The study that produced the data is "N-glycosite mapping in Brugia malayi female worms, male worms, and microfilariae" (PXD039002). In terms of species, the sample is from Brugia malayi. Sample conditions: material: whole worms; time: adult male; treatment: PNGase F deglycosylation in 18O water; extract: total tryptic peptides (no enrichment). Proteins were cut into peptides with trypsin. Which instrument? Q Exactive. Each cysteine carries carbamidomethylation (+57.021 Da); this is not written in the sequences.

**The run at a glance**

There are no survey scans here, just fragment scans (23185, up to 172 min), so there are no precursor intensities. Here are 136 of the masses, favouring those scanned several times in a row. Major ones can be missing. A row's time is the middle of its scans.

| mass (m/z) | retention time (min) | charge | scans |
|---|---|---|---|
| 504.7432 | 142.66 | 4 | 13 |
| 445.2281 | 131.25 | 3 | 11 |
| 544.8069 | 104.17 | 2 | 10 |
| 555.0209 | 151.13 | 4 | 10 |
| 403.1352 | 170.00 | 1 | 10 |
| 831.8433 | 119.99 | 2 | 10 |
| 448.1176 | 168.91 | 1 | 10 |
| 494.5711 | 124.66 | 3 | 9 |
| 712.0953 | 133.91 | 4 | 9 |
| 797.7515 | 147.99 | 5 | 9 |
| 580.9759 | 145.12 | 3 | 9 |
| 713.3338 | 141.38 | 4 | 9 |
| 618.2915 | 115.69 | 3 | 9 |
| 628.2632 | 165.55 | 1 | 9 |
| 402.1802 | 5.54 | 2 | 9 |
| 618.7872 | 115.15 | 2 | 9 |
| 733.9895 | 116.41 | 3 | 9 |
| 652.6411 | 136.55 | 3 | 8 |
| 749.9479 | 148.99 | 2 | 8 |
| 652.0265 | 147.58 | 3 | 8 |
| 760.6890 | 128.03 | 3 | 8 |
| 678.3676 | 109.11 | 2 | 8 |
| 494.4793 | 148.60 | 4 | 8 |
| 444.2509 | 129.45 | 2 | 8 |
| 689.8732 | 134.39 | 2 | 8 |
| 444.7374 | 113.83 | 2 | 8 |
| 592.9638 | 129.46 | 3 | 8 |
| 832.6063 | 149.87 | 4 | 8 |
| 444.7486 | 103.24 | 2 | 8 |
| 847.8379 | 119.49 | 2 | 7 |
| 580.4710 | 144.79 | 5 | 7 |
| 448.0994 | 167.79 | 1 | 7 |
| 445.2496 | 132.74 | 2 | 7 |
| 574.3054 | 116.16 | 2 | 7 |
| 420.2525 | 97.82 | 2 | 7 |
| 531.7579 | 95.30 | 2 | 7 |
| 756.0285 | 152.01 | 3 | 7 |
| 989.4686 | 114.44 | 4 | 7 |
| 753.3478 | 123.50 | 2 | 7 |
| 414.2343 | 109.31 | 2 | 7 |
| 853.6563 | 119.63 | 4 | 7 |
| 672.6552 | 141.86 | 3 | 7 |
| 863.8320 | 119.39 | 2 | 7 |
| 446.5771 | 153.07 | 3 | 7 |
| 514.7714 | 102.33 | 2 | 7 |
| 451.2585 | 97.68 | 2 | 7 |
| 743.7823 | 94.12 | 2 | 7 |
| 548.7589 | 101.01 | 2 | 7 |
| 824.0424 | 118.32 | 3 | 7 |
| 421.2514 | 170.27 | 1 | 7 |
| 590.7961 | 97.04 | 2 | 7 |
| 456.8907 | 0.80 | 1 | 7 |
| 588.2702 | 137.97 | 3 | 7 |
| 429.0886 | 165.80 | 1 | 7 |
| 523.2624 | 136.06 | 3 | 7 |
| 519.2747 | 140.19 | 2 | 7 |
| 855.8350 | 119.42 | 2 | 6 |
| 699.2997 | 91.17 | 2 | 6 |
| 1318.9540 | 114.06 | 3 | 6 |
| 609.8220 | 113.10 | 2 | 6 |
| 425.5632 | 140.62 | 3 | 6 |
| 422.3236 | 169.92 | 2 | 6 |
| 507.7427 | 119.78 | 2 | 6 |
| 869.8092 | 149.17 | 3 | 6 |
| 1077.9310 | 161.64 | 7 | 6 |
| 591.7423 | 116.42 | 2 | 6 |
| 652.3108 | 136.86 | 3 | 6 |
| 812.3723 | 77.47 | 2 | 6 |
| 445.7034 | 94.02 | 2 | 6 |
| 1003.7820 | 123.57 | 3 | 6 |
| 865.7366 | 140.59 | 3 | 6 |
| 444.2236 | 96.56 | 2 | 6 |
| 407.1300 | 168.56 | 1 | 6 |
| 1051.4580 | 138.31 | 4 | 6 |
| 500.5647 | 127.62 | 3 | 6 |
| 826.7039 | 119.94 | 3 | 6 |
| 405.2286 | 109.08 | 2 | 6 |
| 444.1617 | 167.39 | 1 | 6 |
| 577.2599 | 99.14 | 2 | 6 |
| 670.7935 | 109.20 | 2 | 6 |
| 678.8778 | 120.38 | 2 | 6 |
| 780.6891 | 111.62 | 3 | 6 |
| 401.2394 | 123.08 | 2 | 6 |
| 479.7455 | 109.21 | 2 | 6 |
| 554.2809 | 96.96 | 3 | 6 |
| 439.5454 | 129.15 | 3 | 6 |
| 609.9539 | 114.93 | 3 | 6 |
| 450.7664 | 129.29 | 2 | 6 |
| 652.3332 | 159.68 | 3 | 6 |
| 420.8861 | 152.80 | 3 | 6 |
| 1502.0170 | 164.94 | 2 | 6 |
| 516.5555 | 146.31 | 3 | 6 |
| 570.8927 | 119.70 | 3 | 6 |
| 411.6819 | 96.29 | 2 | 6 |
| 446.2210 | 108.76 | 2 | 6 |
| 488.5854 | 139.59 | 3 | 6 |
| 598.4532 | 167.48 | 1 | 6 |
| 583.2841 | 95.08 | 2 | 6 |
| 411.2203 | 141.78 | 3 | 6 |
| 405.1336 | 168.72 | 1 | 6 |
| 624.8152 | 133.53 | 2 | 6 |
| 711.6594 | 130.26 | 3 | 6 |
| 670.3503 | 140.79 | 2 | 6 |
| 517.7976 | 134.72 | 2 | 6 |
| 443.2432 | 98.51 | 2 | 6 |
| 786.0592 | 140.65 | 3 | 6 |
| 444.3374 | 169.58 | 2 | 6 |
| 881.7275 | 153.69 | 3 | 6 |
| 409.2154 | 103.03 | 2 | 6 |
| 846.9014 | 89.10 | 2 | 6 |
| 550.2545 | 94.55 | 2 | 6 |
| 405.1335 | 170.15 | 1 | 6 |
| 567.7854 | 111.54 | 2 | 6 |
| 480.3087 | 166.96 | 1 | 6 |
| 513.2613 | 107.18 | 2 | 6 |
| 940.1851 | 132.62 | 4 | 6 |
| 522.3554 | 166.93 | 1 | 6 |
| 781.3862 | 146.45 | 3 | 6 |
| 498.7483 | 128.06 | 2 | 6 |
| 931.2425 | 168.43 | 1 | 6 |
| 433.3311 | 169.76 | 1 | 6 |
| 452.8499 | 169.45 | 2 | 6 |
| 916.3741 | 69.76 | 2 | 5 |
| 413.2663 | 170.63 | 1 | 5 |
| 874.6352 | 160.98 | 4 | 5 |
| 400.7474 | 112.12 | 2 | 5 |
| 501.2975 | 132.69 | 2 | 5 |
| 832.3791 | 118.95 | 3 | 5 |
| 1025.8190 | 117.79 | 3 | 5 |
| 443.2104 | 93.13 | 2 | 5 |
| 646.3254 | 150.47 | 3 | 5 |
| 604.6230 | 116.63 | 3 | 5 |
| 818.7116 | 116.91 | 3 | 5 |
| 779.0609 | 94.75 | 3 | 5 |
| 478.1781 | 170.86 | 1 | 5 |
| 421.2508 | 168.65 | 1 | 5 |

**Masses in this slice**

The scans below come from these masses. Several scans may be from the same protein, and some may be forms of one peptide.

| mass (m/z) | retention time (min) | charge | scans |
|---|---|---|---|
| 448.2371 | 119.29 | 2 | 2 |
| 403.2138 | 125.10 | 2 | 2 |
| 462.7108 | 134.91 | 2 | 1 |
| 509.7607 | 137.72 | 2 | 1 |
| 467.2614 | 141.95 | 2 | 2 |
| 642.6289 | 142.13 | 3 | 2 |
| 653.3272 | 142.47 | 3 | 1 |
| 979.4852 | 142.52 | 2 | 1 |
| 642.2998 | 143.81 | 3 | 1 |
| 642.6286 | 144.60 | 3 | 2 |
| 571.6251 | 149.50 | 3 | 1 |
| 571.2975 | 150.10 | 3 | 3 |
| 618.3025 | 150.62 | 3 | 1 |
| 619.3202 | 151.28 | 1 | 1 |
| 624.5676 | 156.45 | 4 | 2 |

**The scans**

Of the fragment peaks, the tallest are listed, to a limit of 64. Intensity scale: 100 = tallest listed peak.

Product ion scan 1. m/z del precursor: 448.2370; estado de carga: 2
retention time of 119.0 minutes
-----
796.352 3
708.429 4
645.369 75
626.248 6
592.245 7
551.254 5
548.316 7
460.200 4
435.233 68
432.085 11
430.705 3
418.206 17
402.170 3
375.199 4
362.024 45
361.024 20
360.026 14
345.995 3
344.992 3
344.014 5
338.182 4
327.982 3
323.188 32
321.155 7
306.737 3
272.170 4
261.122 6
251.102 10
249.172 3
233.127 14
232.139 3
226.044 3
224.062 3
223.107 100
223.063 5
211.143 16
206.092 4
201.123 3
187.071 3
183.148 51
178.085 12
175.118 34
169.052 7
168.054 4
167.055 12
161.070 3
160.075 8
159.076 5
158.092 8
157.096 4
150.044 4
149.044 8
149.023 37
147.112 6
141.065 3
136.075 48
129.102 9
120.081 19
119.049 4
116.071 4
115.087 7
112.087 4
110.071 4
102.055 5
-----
Peptide call: SYPIPYR (0.98)
Interpreted peaks:
223.107  a2
645.369  y5
435.233  y3
183.148  int(PI-28)
136.075  Y immonium
175.118  y1
323.188  y5(2+)
418.206  y3-17
211.143  int(PI)
233.127  int(YP-28)
251.102  b2
158.092  y1-17
548.316  y4
321.155  y2-17
261.122  int(YP)
112.087  R-17 immonium
338.182  y2

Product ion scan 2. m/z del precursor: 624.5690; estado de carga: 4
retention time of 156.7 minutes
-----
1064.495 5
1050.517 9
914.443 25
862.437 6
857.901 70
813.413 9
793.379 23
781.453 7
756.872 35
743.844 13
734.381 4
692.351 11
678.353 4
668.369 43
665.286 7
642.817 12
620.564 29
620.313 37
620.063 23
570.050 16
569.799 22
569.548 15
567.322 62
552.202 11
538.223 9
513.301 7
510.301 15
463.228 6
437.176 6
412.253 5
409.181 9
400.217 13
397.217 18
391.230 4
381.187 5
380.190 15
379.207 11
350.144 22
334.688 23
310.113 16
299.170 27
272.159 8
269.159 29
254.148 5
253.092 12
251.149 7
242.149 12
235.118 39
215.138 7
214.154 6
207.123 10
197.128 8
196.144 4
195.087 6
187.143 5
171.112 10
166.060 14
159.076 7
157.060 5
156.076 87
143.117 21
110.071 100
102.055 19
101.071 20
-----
Peptide call: SDPHDITGLQIHGDVELTGIQIH (0.99)
Interpreted peaks:
110.071  H immonium
156.076  y1
857.901  b16(2+)
567.322  y5
668.369  y6
235.118  int(PH)
620.313  prec-17(4+)
269.159  y2
620.564  prec-17(4+) M+1
299.170  int(GLQ)
914.443  b17(2+)
334.688  y6(2+)
620.063  prec-18(4+)
793.379  b15(2+)
350.144  int(DPH)
143.117  int(GL-28)
101.071  Q immonium
102.055  E immonium
397.217  y3
310.113  int(HGD)
380.190  y3-17
510.301  y4
743.844  b14(2+)
400.217  int(TGLQ)
253.092  int(HD)
242.149  int(LQ)
552.202  b5
379.207  y3-18
171.112  int(GL)
207.123  int(PH-28)
409.181  a4
197.128  int(IT-18)
272.159  int(ITG)
781.453  y7
251.149  y2-18
215.138  int(IT)
159.076  int(TG)
665.286  b6
463.228  int(PHDI)
437.176  b4
195.087  int(HG)
214.154  int(LQ-28)
412.253  int(GLQI)
187.143  int(IT-28)
1064.495  b10
254.148  int(ITG-18)
391.230  y7(2+)

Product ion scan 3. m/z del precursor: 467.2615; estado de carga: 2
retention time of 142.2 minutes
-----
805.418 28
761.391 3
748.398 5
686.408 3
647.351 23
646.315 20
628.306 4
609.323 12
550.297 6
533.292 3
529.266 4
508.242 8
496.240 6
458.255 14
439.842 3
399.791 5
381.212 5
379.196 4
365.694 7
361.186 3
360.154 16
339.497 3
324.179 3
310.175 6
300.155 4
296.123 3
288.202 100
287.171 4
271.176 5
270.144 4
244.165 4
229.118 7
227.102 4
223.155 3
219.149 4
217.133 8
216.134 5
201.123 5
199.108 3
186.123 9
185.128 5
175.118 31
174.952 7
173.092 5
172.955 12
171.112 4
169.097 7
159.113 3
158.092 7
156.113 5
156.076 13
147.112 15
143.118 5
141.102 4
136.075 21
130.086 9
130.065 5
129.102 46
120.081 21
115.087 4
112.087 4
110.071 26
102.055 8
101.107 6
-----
Peptide call: KGTPFDIR (0.99)
Interpreted peaks:
288.202  y2
175.118  y1
805.418  y7
647.351  y5
120.081  F immonium
646.315  b6
360.154  int(PFD)
458.255  prec-18(2+)
186.123  b2
158.092  y1-17
169.097  b2-17
229.118  int(DI)
365.694  y6-18(2+)
550.297  y4
101.107  a1
748.398  y6
271.176  y2-17
201.123  int(DI-28)
628.306  b6-18
171.112  int(TP-28)
287.171  b3
270.144  b3-17
112.087  R-17 immonium
199.108  int(TP)
324.179  y5(2+)
Likely co-fragmented peptide: SKYPESVLDAYK/3 at m/z 467.24, with y1 147.112, b2 216.134, y2 310.175, b3 379.196, y3 381.212, y4 496.240, y5 609.323

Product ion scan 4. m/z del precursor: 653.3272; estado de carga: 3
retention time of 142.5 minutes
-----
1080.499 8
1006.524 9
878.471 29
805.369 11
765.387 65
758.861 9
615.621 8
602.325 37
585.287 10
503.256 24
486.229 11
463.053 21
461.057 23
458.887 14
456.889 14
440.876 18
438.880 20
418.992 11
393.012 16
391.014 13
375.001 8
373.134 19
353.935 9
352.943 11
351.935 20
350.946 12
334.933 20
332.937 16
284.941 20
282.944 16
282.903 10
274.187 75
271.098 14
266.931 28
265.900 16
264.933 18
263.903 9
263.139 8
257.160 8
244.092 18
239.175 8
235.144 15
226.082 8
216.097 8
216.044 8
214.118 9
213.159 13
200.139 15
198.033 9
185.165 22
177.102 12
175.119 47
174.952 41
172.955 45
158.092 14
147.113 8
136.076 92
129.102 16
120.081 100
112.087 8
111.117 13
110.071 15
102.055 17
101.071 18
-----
Peptide call: IVNEEYGFQIYVNDVR (0.99)
Interpreted peaks:
120.081  F immonium
136.076  Y immonium
274.187  y2
765.387  y6
175.119  y1
602.325  y5
878.471  y7
503.256  y4
185.165  a2
373.134  int(NEE)
244.092  int(NE)
101.071  Q immonium
102.055  E immonium
235.144  int(YV-28)
158.092  y1-17
213.159  b2
805.369  b7
486.229  y4-17
585.287  b5
214.118  int(VN)
1006.524  y8
1080.499  b9
216.097  int(NE-28)
263.139  int(YV)
257.160  y2-17
226.082  int(NE-18)
112.087  R-17 immonium

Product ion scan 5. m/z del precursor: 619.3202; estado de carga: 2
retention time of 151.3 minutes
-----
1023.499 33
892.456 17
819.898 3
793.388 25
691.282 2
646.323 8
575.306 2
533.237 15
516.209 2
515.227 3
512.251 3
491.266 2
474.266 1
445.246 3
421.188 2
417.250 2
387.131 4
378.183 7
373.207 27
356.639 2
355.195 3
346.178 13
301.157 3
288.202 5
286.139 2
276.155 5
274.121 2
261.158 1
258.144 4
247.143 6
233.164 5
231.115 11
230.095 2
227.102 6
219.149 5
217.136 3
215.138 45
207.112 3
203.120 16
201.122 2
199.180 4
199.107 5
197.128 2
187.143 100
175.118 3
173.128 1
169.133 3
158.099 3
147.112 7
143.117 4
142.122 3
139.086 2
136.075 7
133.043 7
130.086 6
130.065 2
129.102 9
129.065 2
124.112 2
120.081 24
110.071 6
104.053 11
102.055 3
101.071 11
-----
Peptide call: TLMVFLCPEK (0.99)
Interpreted peaks:
187.143  a2
215.138  b2
1023.499  y8
373.207  y3
793.388  y6
120.081  F immonium
892.456  y7
203.120  int(MV-28)
533.237  y4
346.178  b3
104.053  M immonium
231.115  int(MV)
129.102  y1-18
646.323  y5
147.112  y1
378.183  int(MVF)
133.043  C(cam) immonium
247.143  int(VF)
130.086  y1-17
227.102  int(PE)
199.107  int(PE-28)
233.164  int(FL-28)
219.149  int(VF-28)
276.155  y2
258.144  y2-18
387.131  int(CPE)
512.251  y8(2+)
445.246  b4
355.195  y3-18
515.227  y4-18
102.055  E immonium
421.188  int(FLC)
274.121  int(LC)
491.266  int(LMVF)
516.209  y4-17
417.250  a4
197.128  b2-18
261.158  int(FL)

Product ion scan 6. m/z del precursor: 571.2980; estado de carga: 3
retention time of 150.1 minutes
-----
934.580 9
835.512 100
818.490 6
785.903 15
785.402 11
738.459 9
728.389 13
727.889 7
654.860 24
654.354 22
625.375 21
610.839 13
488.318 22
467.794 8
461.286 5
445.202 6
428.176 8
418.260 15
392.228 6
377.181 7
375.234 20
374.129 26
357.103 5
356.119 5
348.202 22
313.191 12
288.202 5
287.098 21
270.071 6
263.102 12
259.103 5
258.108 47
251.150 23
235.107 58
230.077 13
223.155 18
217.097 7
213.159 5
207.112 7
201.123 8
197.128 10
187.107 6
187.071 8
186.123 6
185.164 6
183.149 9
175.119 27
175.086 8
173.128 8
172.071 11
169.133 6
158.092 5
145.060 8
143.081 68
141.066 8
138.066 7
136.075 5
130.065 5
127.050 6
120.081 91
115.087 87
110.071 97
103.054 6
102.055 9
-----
Peptide call: AADFSGNDVPLHISIR (0.99)
Interpreted peaks:
835.512  y7
110.071  H immonium
120.081  F immonium
115.087  a2
143.081  b2
235.107  int(FS)
258.108  b3
175.119  y1
374.129  int(SGND)
654.860  y12(2+) M+1
251.150  int(LH)
348.202  int(PLH)
654.354  y12(2+)
488.318  y4
625.375  y5
287.098  int(GND)
375.234  y3
223.155  int(LH-28)
418.260  y7(2+)
785.903  y14(2+) M+1
610.839  y11(2+)
230.077  int(ND)
728.389  y13(2+) M+1
263.102  int(DF)
313.191  y5(2+)
172.071  int(GN)
785.402  y14(2+)
197.128  int(VP)
934.580  y8
738.459  y6
173.128  int(IS-28)
187.071  int(AD)
201.123  int(IS)
145.060  int(SG)
467.794  y8(2+)
727.889  y13(2+)
217.097  int(FS-18)
207.112  int(FS-28)
127.050  int(SG-18)
169.133  int(VP-28)
818.490  y7-17
288.202  y2
461.286  int(PLHI)
259.103  int(SGN)
158.092  y1-17

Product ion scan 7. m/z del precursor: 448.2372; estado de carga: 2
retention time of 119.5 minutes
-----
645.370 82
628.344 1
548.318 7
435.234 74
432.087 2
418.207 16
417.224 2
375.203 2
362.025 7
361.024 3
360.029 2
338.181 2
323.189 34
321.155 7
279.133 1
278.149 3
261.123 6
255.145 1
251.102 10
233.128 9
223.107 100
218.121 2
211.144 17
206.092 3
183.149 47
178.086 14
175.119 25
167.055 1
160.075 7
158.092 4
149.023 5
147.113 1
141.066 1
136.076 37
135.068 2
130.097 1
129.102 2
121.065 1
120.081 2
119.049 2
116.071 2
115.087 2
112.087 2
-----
Same precursor as scan 1. The peaks in common include that scan's b2, y1, y2, y3, y4, y5 and y5(2+).
Peptide call: SYPIPYR (0.99)
Interpreted peaks:
223.107  a2
645.370  y5
435.234  y3
183.149  int(PI-28)
136.076  Y immonium
323.189  y5(2+)
175.119  y1
211.144  int(PI)
418.207  y3-17
251.102  b2
233.128  int(YP-28)
548.318  y4
321.155  y2-17
261.123  int(YP)
158.092  y1-17
338.181  y2
112.087  R-17 immonium
417.224  y3-18
628.344  y5-17

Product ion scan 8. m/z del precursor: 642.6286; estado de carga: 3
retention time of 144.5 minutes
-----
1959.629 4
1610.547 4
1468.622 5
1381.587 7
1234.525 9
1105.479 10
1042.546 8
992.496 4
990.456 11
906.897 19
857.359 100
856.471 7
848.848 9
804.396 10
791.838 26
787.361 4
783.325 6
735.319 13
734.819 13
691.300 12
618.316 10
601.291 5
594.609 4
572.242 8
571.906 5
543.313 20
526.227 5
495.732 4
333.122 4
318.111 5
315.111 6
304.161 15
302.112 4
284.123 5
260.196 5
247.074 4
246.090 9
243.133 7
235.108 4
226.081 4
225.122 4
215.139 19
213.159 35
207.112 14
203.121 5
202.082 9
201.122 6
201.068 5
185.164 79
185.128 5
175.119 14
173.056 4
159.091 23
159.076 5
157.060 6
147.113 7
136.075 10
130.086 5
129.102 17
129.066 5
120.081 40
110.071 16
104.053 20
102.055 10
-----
Peptide call: IVMNSFEN[+0.9840]GEWGKEER (0.99)
Interpreted peaks:
857.359  y14(2+)
185.164  a2
120.081  F immonium
213.159  b2
791.838  y13(2+)
159.091  W immonium
104.053  M immonium
906.897  y15(2+)
304.161  y2
175.119  y1
207.112  int(SF-28)
735.319  y12(2+) M+1
734.819  y12(2+)
691.300  y11(2+)
990.456  y8
804.396  y6
618.316  y5
1105.479  y9
102.055  E immonium
246.090  int(MN)
848.848  y14-17(2+)
1234.525  y10
202.082  int(NS)
572.242  y14(3+) M+1
1381.587  y11
783.325  y13-17(2+)
315.111  int(MNS-18)
601.291  y5-17
1468.622  y12
571.906  y14(3+)
495.732  y8(2+)
173.056  int(N[+0.9840]G)
333.122  int(MNS)
235.108  int(SF)
787.361  y6-17

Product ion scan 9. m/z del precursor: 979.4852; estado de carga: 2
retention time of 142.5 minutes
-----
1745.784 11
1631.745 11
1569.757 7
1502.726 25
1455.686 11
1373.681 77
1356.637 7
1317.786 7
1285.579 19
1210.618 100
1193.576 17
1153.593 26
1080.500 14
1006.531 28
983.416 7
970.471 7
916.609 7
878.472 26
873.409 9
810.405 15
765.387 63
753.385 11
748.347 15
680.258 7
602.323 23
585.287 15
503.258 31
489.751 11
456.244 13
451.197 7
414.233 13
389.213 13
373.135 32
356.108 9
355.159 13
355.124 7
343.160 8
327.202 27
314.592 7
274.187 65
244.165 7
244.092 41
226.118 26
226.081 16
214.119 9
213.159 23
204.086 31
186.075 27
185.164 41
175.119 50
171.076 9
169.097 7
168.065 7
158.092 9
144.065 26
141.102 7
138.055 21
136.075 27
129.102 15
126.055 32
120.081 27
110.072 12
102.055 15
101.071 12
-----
Same neutral mass as scan 4, at another charge and at about the same time. Shared peaks include that scan's b9, y1, y2, y4, y5, y6, y7 and y8.
Peptide call: IVNEEYGFQIYVNDVR (0.99)
Interpreted peaks:
1210.618  y10
1373.681  y11
274.187  y2
765.387  y6
175.119  y1
244.092  int(NE)
185.164  a2
373.135  int(NEE)
503.258  y4
1006.531  y8
120.081  F immonium
136.075  Y immonium
327.202  b3
1153.593  y9
878.472  y7
1502.726  y12
213.159  b2
602.323  y5
1193.576  b10
226.081  int(NE-18)
585.287  b5
748.347  b6
102.055  E immonium
1080.500  b9
389.213  y3
456.244  b4
101.071  Q immonium
214.119  int(VN)
158.092  y1-17
873.409  y14(2+)
343.160  int(VNE)
355.124  int(NEE-18)
1569.757  b13
970.471  prec-18(2+)
1356.637  b11

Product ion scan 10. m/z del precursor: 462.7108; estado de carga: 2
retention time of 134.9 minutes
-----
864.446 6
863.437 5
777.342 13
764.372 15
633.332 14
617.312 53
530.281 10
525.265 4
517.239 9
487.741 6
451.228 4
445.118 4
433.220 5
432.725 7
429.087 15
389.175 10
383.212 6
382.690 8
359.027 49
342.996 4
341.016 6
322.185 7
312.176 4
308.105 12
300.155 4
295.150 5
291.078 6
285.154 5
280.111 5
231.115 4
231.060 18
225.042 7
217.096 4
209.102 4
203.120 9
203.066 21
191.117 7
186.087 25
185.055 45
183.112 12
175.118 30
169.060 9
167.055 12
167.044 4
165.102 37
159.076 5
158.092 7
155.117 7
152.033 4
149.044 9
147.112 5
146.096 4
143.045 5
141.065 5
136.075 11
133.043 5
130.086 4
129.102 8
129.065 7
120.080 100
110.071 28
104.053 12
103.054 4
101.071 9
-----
Peptide call: FCSFAHR (0.99)
Interpreted peaks:
120.080  F immonium
617.312  y5
175.118  y1
110.071  H immonium
777.342  y6
308.105  b2
530.281  y4
389.175  y6(2+)
158.092  y1-17
383.212  y3
133.043  C(cam) immonium
280.111  a2
295.150  y2-17
312.176  y2
300.155  y5-18(2+)

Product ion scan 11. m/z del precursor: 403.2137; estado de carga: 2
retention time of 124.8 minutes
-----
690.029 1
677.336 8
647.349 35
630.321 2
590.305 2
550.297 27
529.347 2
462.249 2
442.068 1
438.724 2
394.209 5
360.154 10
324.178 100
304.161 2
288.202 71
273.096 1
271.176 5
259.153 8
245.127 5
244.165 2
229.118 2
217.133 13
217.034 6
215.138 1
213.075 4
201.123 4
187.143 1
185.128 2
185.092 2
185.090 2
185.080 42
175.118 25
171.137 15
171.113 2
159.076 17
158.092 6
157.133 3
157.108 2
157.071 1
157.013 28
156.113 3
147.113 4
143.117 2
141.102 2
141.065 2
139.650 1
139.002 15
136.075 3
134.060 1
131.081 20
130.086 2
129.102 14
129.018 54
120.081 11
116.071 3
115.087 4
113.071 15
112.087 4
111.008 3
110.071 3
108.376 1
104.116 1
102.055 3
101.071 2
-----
Peptide call: GTPFDIR (0.35); or another sequence or form (0.65)
Interpreted peaks:
324.178  y5(2+)
288.202  y2
647.349  y5
550.297  y4
175.118  y1
131.081  a2
159.076  b2
217.133  int(PF-28)
120.081  F immonium
360.154  int(PFD)
158.092  y1-17
245.127  int(PF)
271.176  y2-17
394.209  prec-18(2+)
201.123  int(DI-28)
112.087  R-17 immonium
157.108  y1-18
229.118  int(DI)
630.321  y5-17
141.065  b2-18

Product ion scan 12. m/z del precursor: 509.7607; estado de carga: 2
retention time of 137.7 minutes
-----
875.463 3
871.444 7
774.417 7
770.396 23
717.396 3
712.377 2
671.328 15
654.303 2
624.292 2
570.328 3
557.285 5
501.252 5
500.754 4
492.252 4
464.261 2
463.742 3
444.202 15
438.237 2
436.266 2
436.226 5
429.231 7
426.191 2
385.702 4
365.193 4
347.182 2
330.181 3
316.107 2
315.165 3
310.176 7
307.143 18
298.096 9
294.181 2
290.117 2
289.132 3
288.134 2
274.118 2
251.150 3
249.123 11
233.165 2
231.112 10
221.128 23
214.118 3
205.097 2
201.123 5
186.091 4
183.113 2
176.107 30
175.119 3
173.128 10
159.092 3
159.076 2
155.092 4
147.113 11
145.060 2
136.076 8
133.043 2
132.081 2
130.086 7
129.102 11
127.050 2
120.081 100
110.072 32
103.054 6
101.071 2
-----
Peptide call: FTVNLHCK (0.99)
Interpreted peaks:
120.081  F immonium
110.072  H immonium
221.128  a2
770.396  y6
307.143  y2
671.328  y5
444.202  y3
147.113  y1
129.102  y1-18
249.123  b2
231.112  b2-18
173.128  int(TV-28)
298.096  int(HC)
871.444  y7
130.086  y1-17
557.285  y4
436.226  y7(2+)
501.252  prec-18(2+) M+1
201.123  int(TV)
385.702  y6(2+)
365.193  int(NLH)
500.754  prec-18(2+)
330.181  b3-18
315.165  int(TVN)
289.132  y2-18
214.118  int(VN)
251.150  int(LH)
464.261  int(VNLH)
426.191  y3-18
133.043  C(cam) immonium
654.303  y5-17
712.377  b6
290.117  y2-17
183.113  int(TV-18)
Likely co-fragmented peptide: GSTGFFIYK/2 at m/z 510.26, with b2 145.060, y2 310.176, y4 570.328, y5 717.396, y6 774.417, y7 875.463

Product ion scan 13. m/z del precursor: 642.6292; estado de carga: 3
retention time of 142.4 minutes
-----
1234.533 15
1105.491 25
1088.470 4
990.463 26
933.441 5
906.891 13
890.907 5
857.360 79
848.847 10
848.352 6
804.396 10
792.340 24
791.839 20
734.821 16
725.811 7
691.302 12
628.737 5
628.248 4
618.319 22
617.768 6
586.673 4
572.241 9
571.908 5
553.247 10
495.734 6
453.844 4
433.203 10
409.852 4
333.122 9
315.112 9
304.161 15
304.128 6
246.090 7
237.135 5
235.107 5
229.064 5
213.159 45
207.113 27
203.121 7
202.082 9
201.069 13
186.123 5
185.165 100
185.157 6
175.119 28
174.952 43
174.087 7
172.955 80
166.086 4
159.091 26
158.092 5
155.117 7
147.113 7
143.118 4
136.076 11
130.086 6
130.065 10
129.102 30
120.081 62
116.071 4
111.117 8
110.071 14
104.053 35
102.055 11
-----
The same precursor as scan 8, but 2 min earlier. Recurring here: scan 8's y9, y10, y11(2+), y12(2+), y13(2+), y14(2+), y14(3+) and y15(2+).
Peptide call: IVMNSFEN[+0.9840]GEWGKEER (0.99)
Interpreted peaks:
185.165  a2
857.360  y14(2+)
120.081  F immonium
213.159  b2
104.053  M immonium
175.119  y1
207.113  int(SF-28)
159.091  W immonium
990.463  y8
1105.491  y9
792.340  y13(2+) M+1
618.319  y5
791.839  y13(2+)
734.821  y12(2+)
304.161  y2
1234.533  y10
906.891  y15(2+)
691.302  y11(2+)
102.055  E immonium
848.847  y14-17(2+)
553.247  y9(2+)
804.396  y6
433.203  y3
333.122  int(MNS)
572.241  y14(3+) M+1
202.082  int(NS)
315.112  int(MNS-18)
246.090  int(MN)
725.811  y12-18(2+)
174.087  int(NS-28)
495.734  y8(2+)
617.768  y10(2+)
848.352  y14-18(2+)
235.107  int(SF)
571.908  y14(3+)
933.441  y7
158.092  y1-17
186.123  int(GK)
1088.470  y9-17

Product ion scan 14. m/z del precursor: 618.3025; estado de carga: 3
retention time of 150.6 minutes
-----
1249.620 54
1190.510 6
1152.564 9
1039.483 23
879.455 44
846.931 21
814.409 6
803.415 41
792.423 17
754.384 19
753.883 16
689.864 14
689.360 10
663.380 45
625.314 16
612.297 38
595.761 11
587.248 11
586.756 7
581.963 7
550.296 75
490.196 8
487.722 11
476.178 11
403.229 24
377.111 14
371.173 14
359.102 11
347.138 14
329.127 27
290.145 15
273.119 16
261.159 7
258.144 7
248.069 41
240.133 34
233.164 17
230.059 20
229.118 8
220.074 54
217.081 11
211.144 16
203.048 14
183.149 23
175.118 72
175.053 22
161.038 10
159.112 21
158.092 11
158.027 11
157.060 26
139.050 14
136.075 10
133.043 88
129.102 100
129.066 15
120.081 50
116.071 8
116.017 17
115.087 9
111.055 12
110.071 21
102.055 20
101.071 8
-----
Peptide call: CSVEKPLCSEIFLDR (0.99)
Interpreted peaks:
133.043  a1
550.296  y4
175.118  y1
1249.620  y10
220.074  a2
120.081  F immonium
663.380  y5
879.455  y7
248.069  b2
803.415  y13(2+)
612.297  prec-18(3+)
240.133  int(EK-18)
329.127  b3-18
403.229  y3
183.149  int(PL-28)
1039.483  y8
846.931  y14(2+)
102.055  E immonium
230.059  b2-18
754.384  y12(2+) M+1
233.164  int(IF-28)
792.423  y6
753.883  y12(2+)
211.144  int(PL)
625.314  y10(2+)
273.119  y2-17
290.145  y2
689.864  y11(2+) M+1
347.138  b3
371.173  int(PLC)
377.111  int(CSE)
487.722  b8(2+)
595.761  b10(2+)
217.081  int(SE)
587.248  b5-17
476.178  b4
158.092  y1-17
359.102  int(CSE-18)
689.360  y11(2+)
1152.564  y9
490.196  int(LCSE)
229.118  int(VE)
258.144  int(EK)
261.159  int(IF)
586.756  b10-18(2+)
1190.510  b10
814.409  b7

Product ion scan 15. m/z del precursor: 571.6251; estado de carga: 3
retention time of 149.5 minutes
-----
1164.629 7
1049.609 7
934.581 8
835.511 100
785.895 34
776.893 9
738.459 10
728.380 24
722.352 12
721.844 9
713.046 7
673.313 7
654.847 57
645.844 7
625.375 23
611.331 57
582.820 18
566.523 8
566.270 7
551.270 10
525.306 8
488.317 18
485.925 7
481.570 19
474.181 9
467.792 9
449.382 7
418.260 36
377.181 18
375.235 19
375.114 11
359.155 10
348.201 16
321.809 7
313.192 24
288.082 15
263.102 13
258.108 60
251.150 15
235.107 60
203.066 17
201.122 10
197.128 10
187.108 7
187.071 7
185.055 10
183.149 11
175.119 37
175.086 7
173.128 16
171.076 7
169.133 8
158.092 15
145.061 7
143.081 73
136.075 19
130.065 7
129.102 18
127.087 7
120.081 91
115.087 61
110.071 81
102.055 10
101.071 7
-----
Against scan 6, the neutral mass is about 0.98 Da heavier. Recurring here: scan 6's y4, y5, y5(2+), y6, y7, y7(2+), y8 and y8(2+). Shifted by that mass, divided by the ion's charge: that scan's y11(2+) to 611.331, y12(2+) to 654.847, y13(2+) to 728.380, y14(2+) to 785.895.
Peptide call: AADFSGN[+0.9840]DVPLHISIR (0.99)
Interpreted peaks:
835.511  y7
120.081  F immonium
110.071  H immonium
143.081  b2
115.087  a2
258.108  b3
235.107  int(FS)
611.331  y11(2+)
654.847  y12(2+)
175.119  y1
418.260  y7(2+)
785.895  y14(2+)
313.192  y5(2+)
728.380  y13(2+)
625.375  y5
375.235  y3
582.820  y10(2+)
488.317  y4
348.201  int(PLH)
173.128  int(IS-28)
288.082  int(GN[+0.9840]D)
158.092  y1-17
251.150  int(LH)
263.102  int(DF)
375.114  int(SGN[+0.9840]D)
738.459  y6
197.128  int(VP)
201.122  int(IS)
467.792  y8(2+)
776.893  y14-18(2+)
169.133  int(VP-28)
934.581  y8
525.306  y9(2+)
485.925  y13(3+)
187.071  int(AD)
1049.609  y9
1164.629  y10
645.844  y12-18(2+)
145.061  int(SG)

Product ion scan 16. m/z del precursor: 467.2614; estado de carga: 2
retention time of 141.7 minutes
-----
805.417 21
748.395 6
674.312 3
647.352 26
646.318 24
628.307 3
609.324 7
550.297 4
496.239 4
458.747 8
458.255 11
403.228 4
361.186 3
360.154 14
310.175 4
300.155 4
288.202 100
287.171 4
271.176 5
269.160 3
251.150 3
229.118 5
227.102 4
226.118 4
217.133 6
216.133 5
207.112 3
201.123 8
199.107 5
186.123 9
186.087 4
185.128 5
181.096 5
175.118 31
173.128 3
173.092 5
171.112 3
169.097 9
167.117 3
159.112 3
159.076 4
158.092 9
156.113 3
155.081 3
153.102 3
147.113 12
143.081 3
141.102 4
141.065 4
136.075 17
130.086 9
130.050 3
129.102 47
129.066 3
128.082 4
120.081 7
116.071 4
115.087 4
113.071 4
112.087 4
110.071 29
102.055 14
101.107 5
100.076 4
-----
Same precursor as scan 3. Recurring here: scan 3's b3, b6, y1, y2, y4, y5, y6 and y7.
Peptide call: KGTPFDIR (0.99)
Interpreted peaks:
288.202  y2
175.118  y1
647.352  y5
646.318  b6
805.417  y7
360.154  int(PFD)
458.255  prec-18(2+)
169.097  b2-17
186.123  b2
158.092  y1-17
458.747  prec-17(2+)
201.123  int(DI-28)
120.081  F immonium
748.395  y6
101.107  a1
229.118  int(DI)
181.096  int(TP-18)
271.176  y2-17
199.107  int(TP)
550.297  y4
141.065  int(GT-18)
112.087  R-17 immonium
159.076  int(GT)
403.228  y3
287.171  b3
269.160  b3-18
171.112  int(TP-28)
628.307  b6-18

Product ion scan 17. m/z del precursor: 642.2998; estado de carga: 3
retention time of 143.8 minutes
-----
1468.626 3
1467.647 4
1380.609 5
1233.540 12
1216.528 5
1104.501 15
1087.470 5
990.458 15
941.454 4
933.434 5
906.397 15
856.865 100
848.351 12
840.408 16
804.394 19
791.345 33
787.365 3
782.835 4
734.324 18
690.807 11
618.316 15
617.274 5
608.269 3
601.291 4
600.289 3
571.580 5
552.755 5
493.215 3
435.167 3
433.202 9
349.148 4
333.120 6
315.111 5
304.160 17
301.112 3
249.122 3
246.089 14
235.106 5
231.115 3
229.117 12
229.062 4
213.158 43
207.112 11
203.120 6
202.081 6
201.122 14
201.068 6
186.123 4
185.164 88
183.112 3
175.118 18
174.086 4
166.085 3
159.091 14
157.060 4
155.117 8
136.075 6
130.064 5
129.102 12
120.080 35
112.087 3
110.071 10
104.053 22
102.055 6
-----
Relative to scan 8, the neutral mass is about 0.99 Da lighter. Recurring here: scan 8's b2, y1, y2, y5, y6 and y8. Moved by the same mass, divided by the ion's charge: scan 8's y9 to 1104.501, y10 to 1233.540, y11 to 1380.609, y11(2+) to 690.807, y12 to 1467.647.
Peptide call: IVMNSFENGEWGKEER (0.99)
Interpreted peaks:
856.865  y14(2+)
185.164  a2
213.158  b2
120.080  F immonium
791.345  y13(2+)
104.053  M immonium
804.394  y6
734.324  y12(2+)
175.118  y1
304.160  y2
618.316  y5
906.397  y15(2+)
1104.501  y9
990.458  y8
246.089  int(MN)
159.091  W immonium
848.351  y14-17(2+)
1233.540  y10
207.112  int(SF-28)
690.807  y11(2+)
433.202  y3
333.120  int(MNS)
202.081  int(NS)
203.120  int(VM-28)
102.055  E immonium
571.580  y14(3+)
235.106  int(SF)
933.434  y7
552.755  y9(2+)
617.274  y10(2+)
1087.470  y9-17
315.111  int(MNS-18)
1380.609  y11
782.835  y13-17(2+)
174.086  int(NS-28)
349.148  int(NSF)
186.123  int(GK)
601.291  y5-17
1467.647  y12
787.365  y6-17
301.112  int(ENG)
112.087  R-17 immonium
608.269  y10-18(2+)
231.115  int(VM)

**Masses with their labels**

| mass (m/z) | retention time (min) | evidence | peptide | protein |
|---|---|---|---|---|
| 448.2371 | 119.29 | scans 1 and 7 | SYPIPYR | bma-lec-1 |
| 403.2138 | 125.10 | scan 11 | GTPFDIR (only a guess) | bma-lec-1, if the peptide is right |
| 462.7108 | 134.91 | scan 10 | FCSFAHR | bma-lec-1 |
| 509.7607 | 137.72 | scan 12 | FTVNLHCK | bma-lec-1 |
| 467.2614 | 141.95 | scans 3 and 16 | KGTPFDIR | bma-lec-1 |
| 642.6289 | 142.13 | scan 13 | IVMNSFEN[+0.9840]GEWGKEER | bma-lec-1 |
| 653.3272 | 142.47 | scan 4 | IVNEEYGFQIYVNDVR | bma-lec-1 |
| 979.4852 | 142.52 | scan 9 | IVNEEYGFQIYVNDVR | bma-lec-1 |
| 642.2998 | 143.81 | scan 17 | IVMNSFENGEWGKEER | bma-lec-1 |
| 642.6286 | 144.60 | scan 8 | IVMNSFEN[+0.9840]GEWGKEER | bma-lec-1 |
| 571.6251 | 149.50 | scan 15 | AADFSGN[+0.9840]DVPLHISIR | bma-lec-1 |
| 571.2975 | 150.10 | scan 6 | AADFSGNDVPLHISIR | bma-lec-1 |
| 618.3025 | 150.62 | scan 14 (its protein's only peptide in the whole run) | CSVEKPLCSEIFLDR | Bma-pat-2.1 (rests on one peptide) |
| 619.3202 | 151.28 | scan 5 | TLMVFLCPEK | bma-lec-1 |
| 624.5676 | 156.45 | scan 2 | SDPHDITGLQIHGDVELTGIQIH | bma-lec-1 |

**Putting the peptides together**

- Scans 1, 2, 3, 4, 5, 6, 7, 8, 9, 10, 12, 13, 15, 16 and 17: 9 peptides of Galectin (bma-lec-1, A0A0K0JMF7). These scans cover residues 6-12, 38-61, 67-82, 89-96, 163-172 and 232-277 of its 277 residues. Scan 11 may belong here too.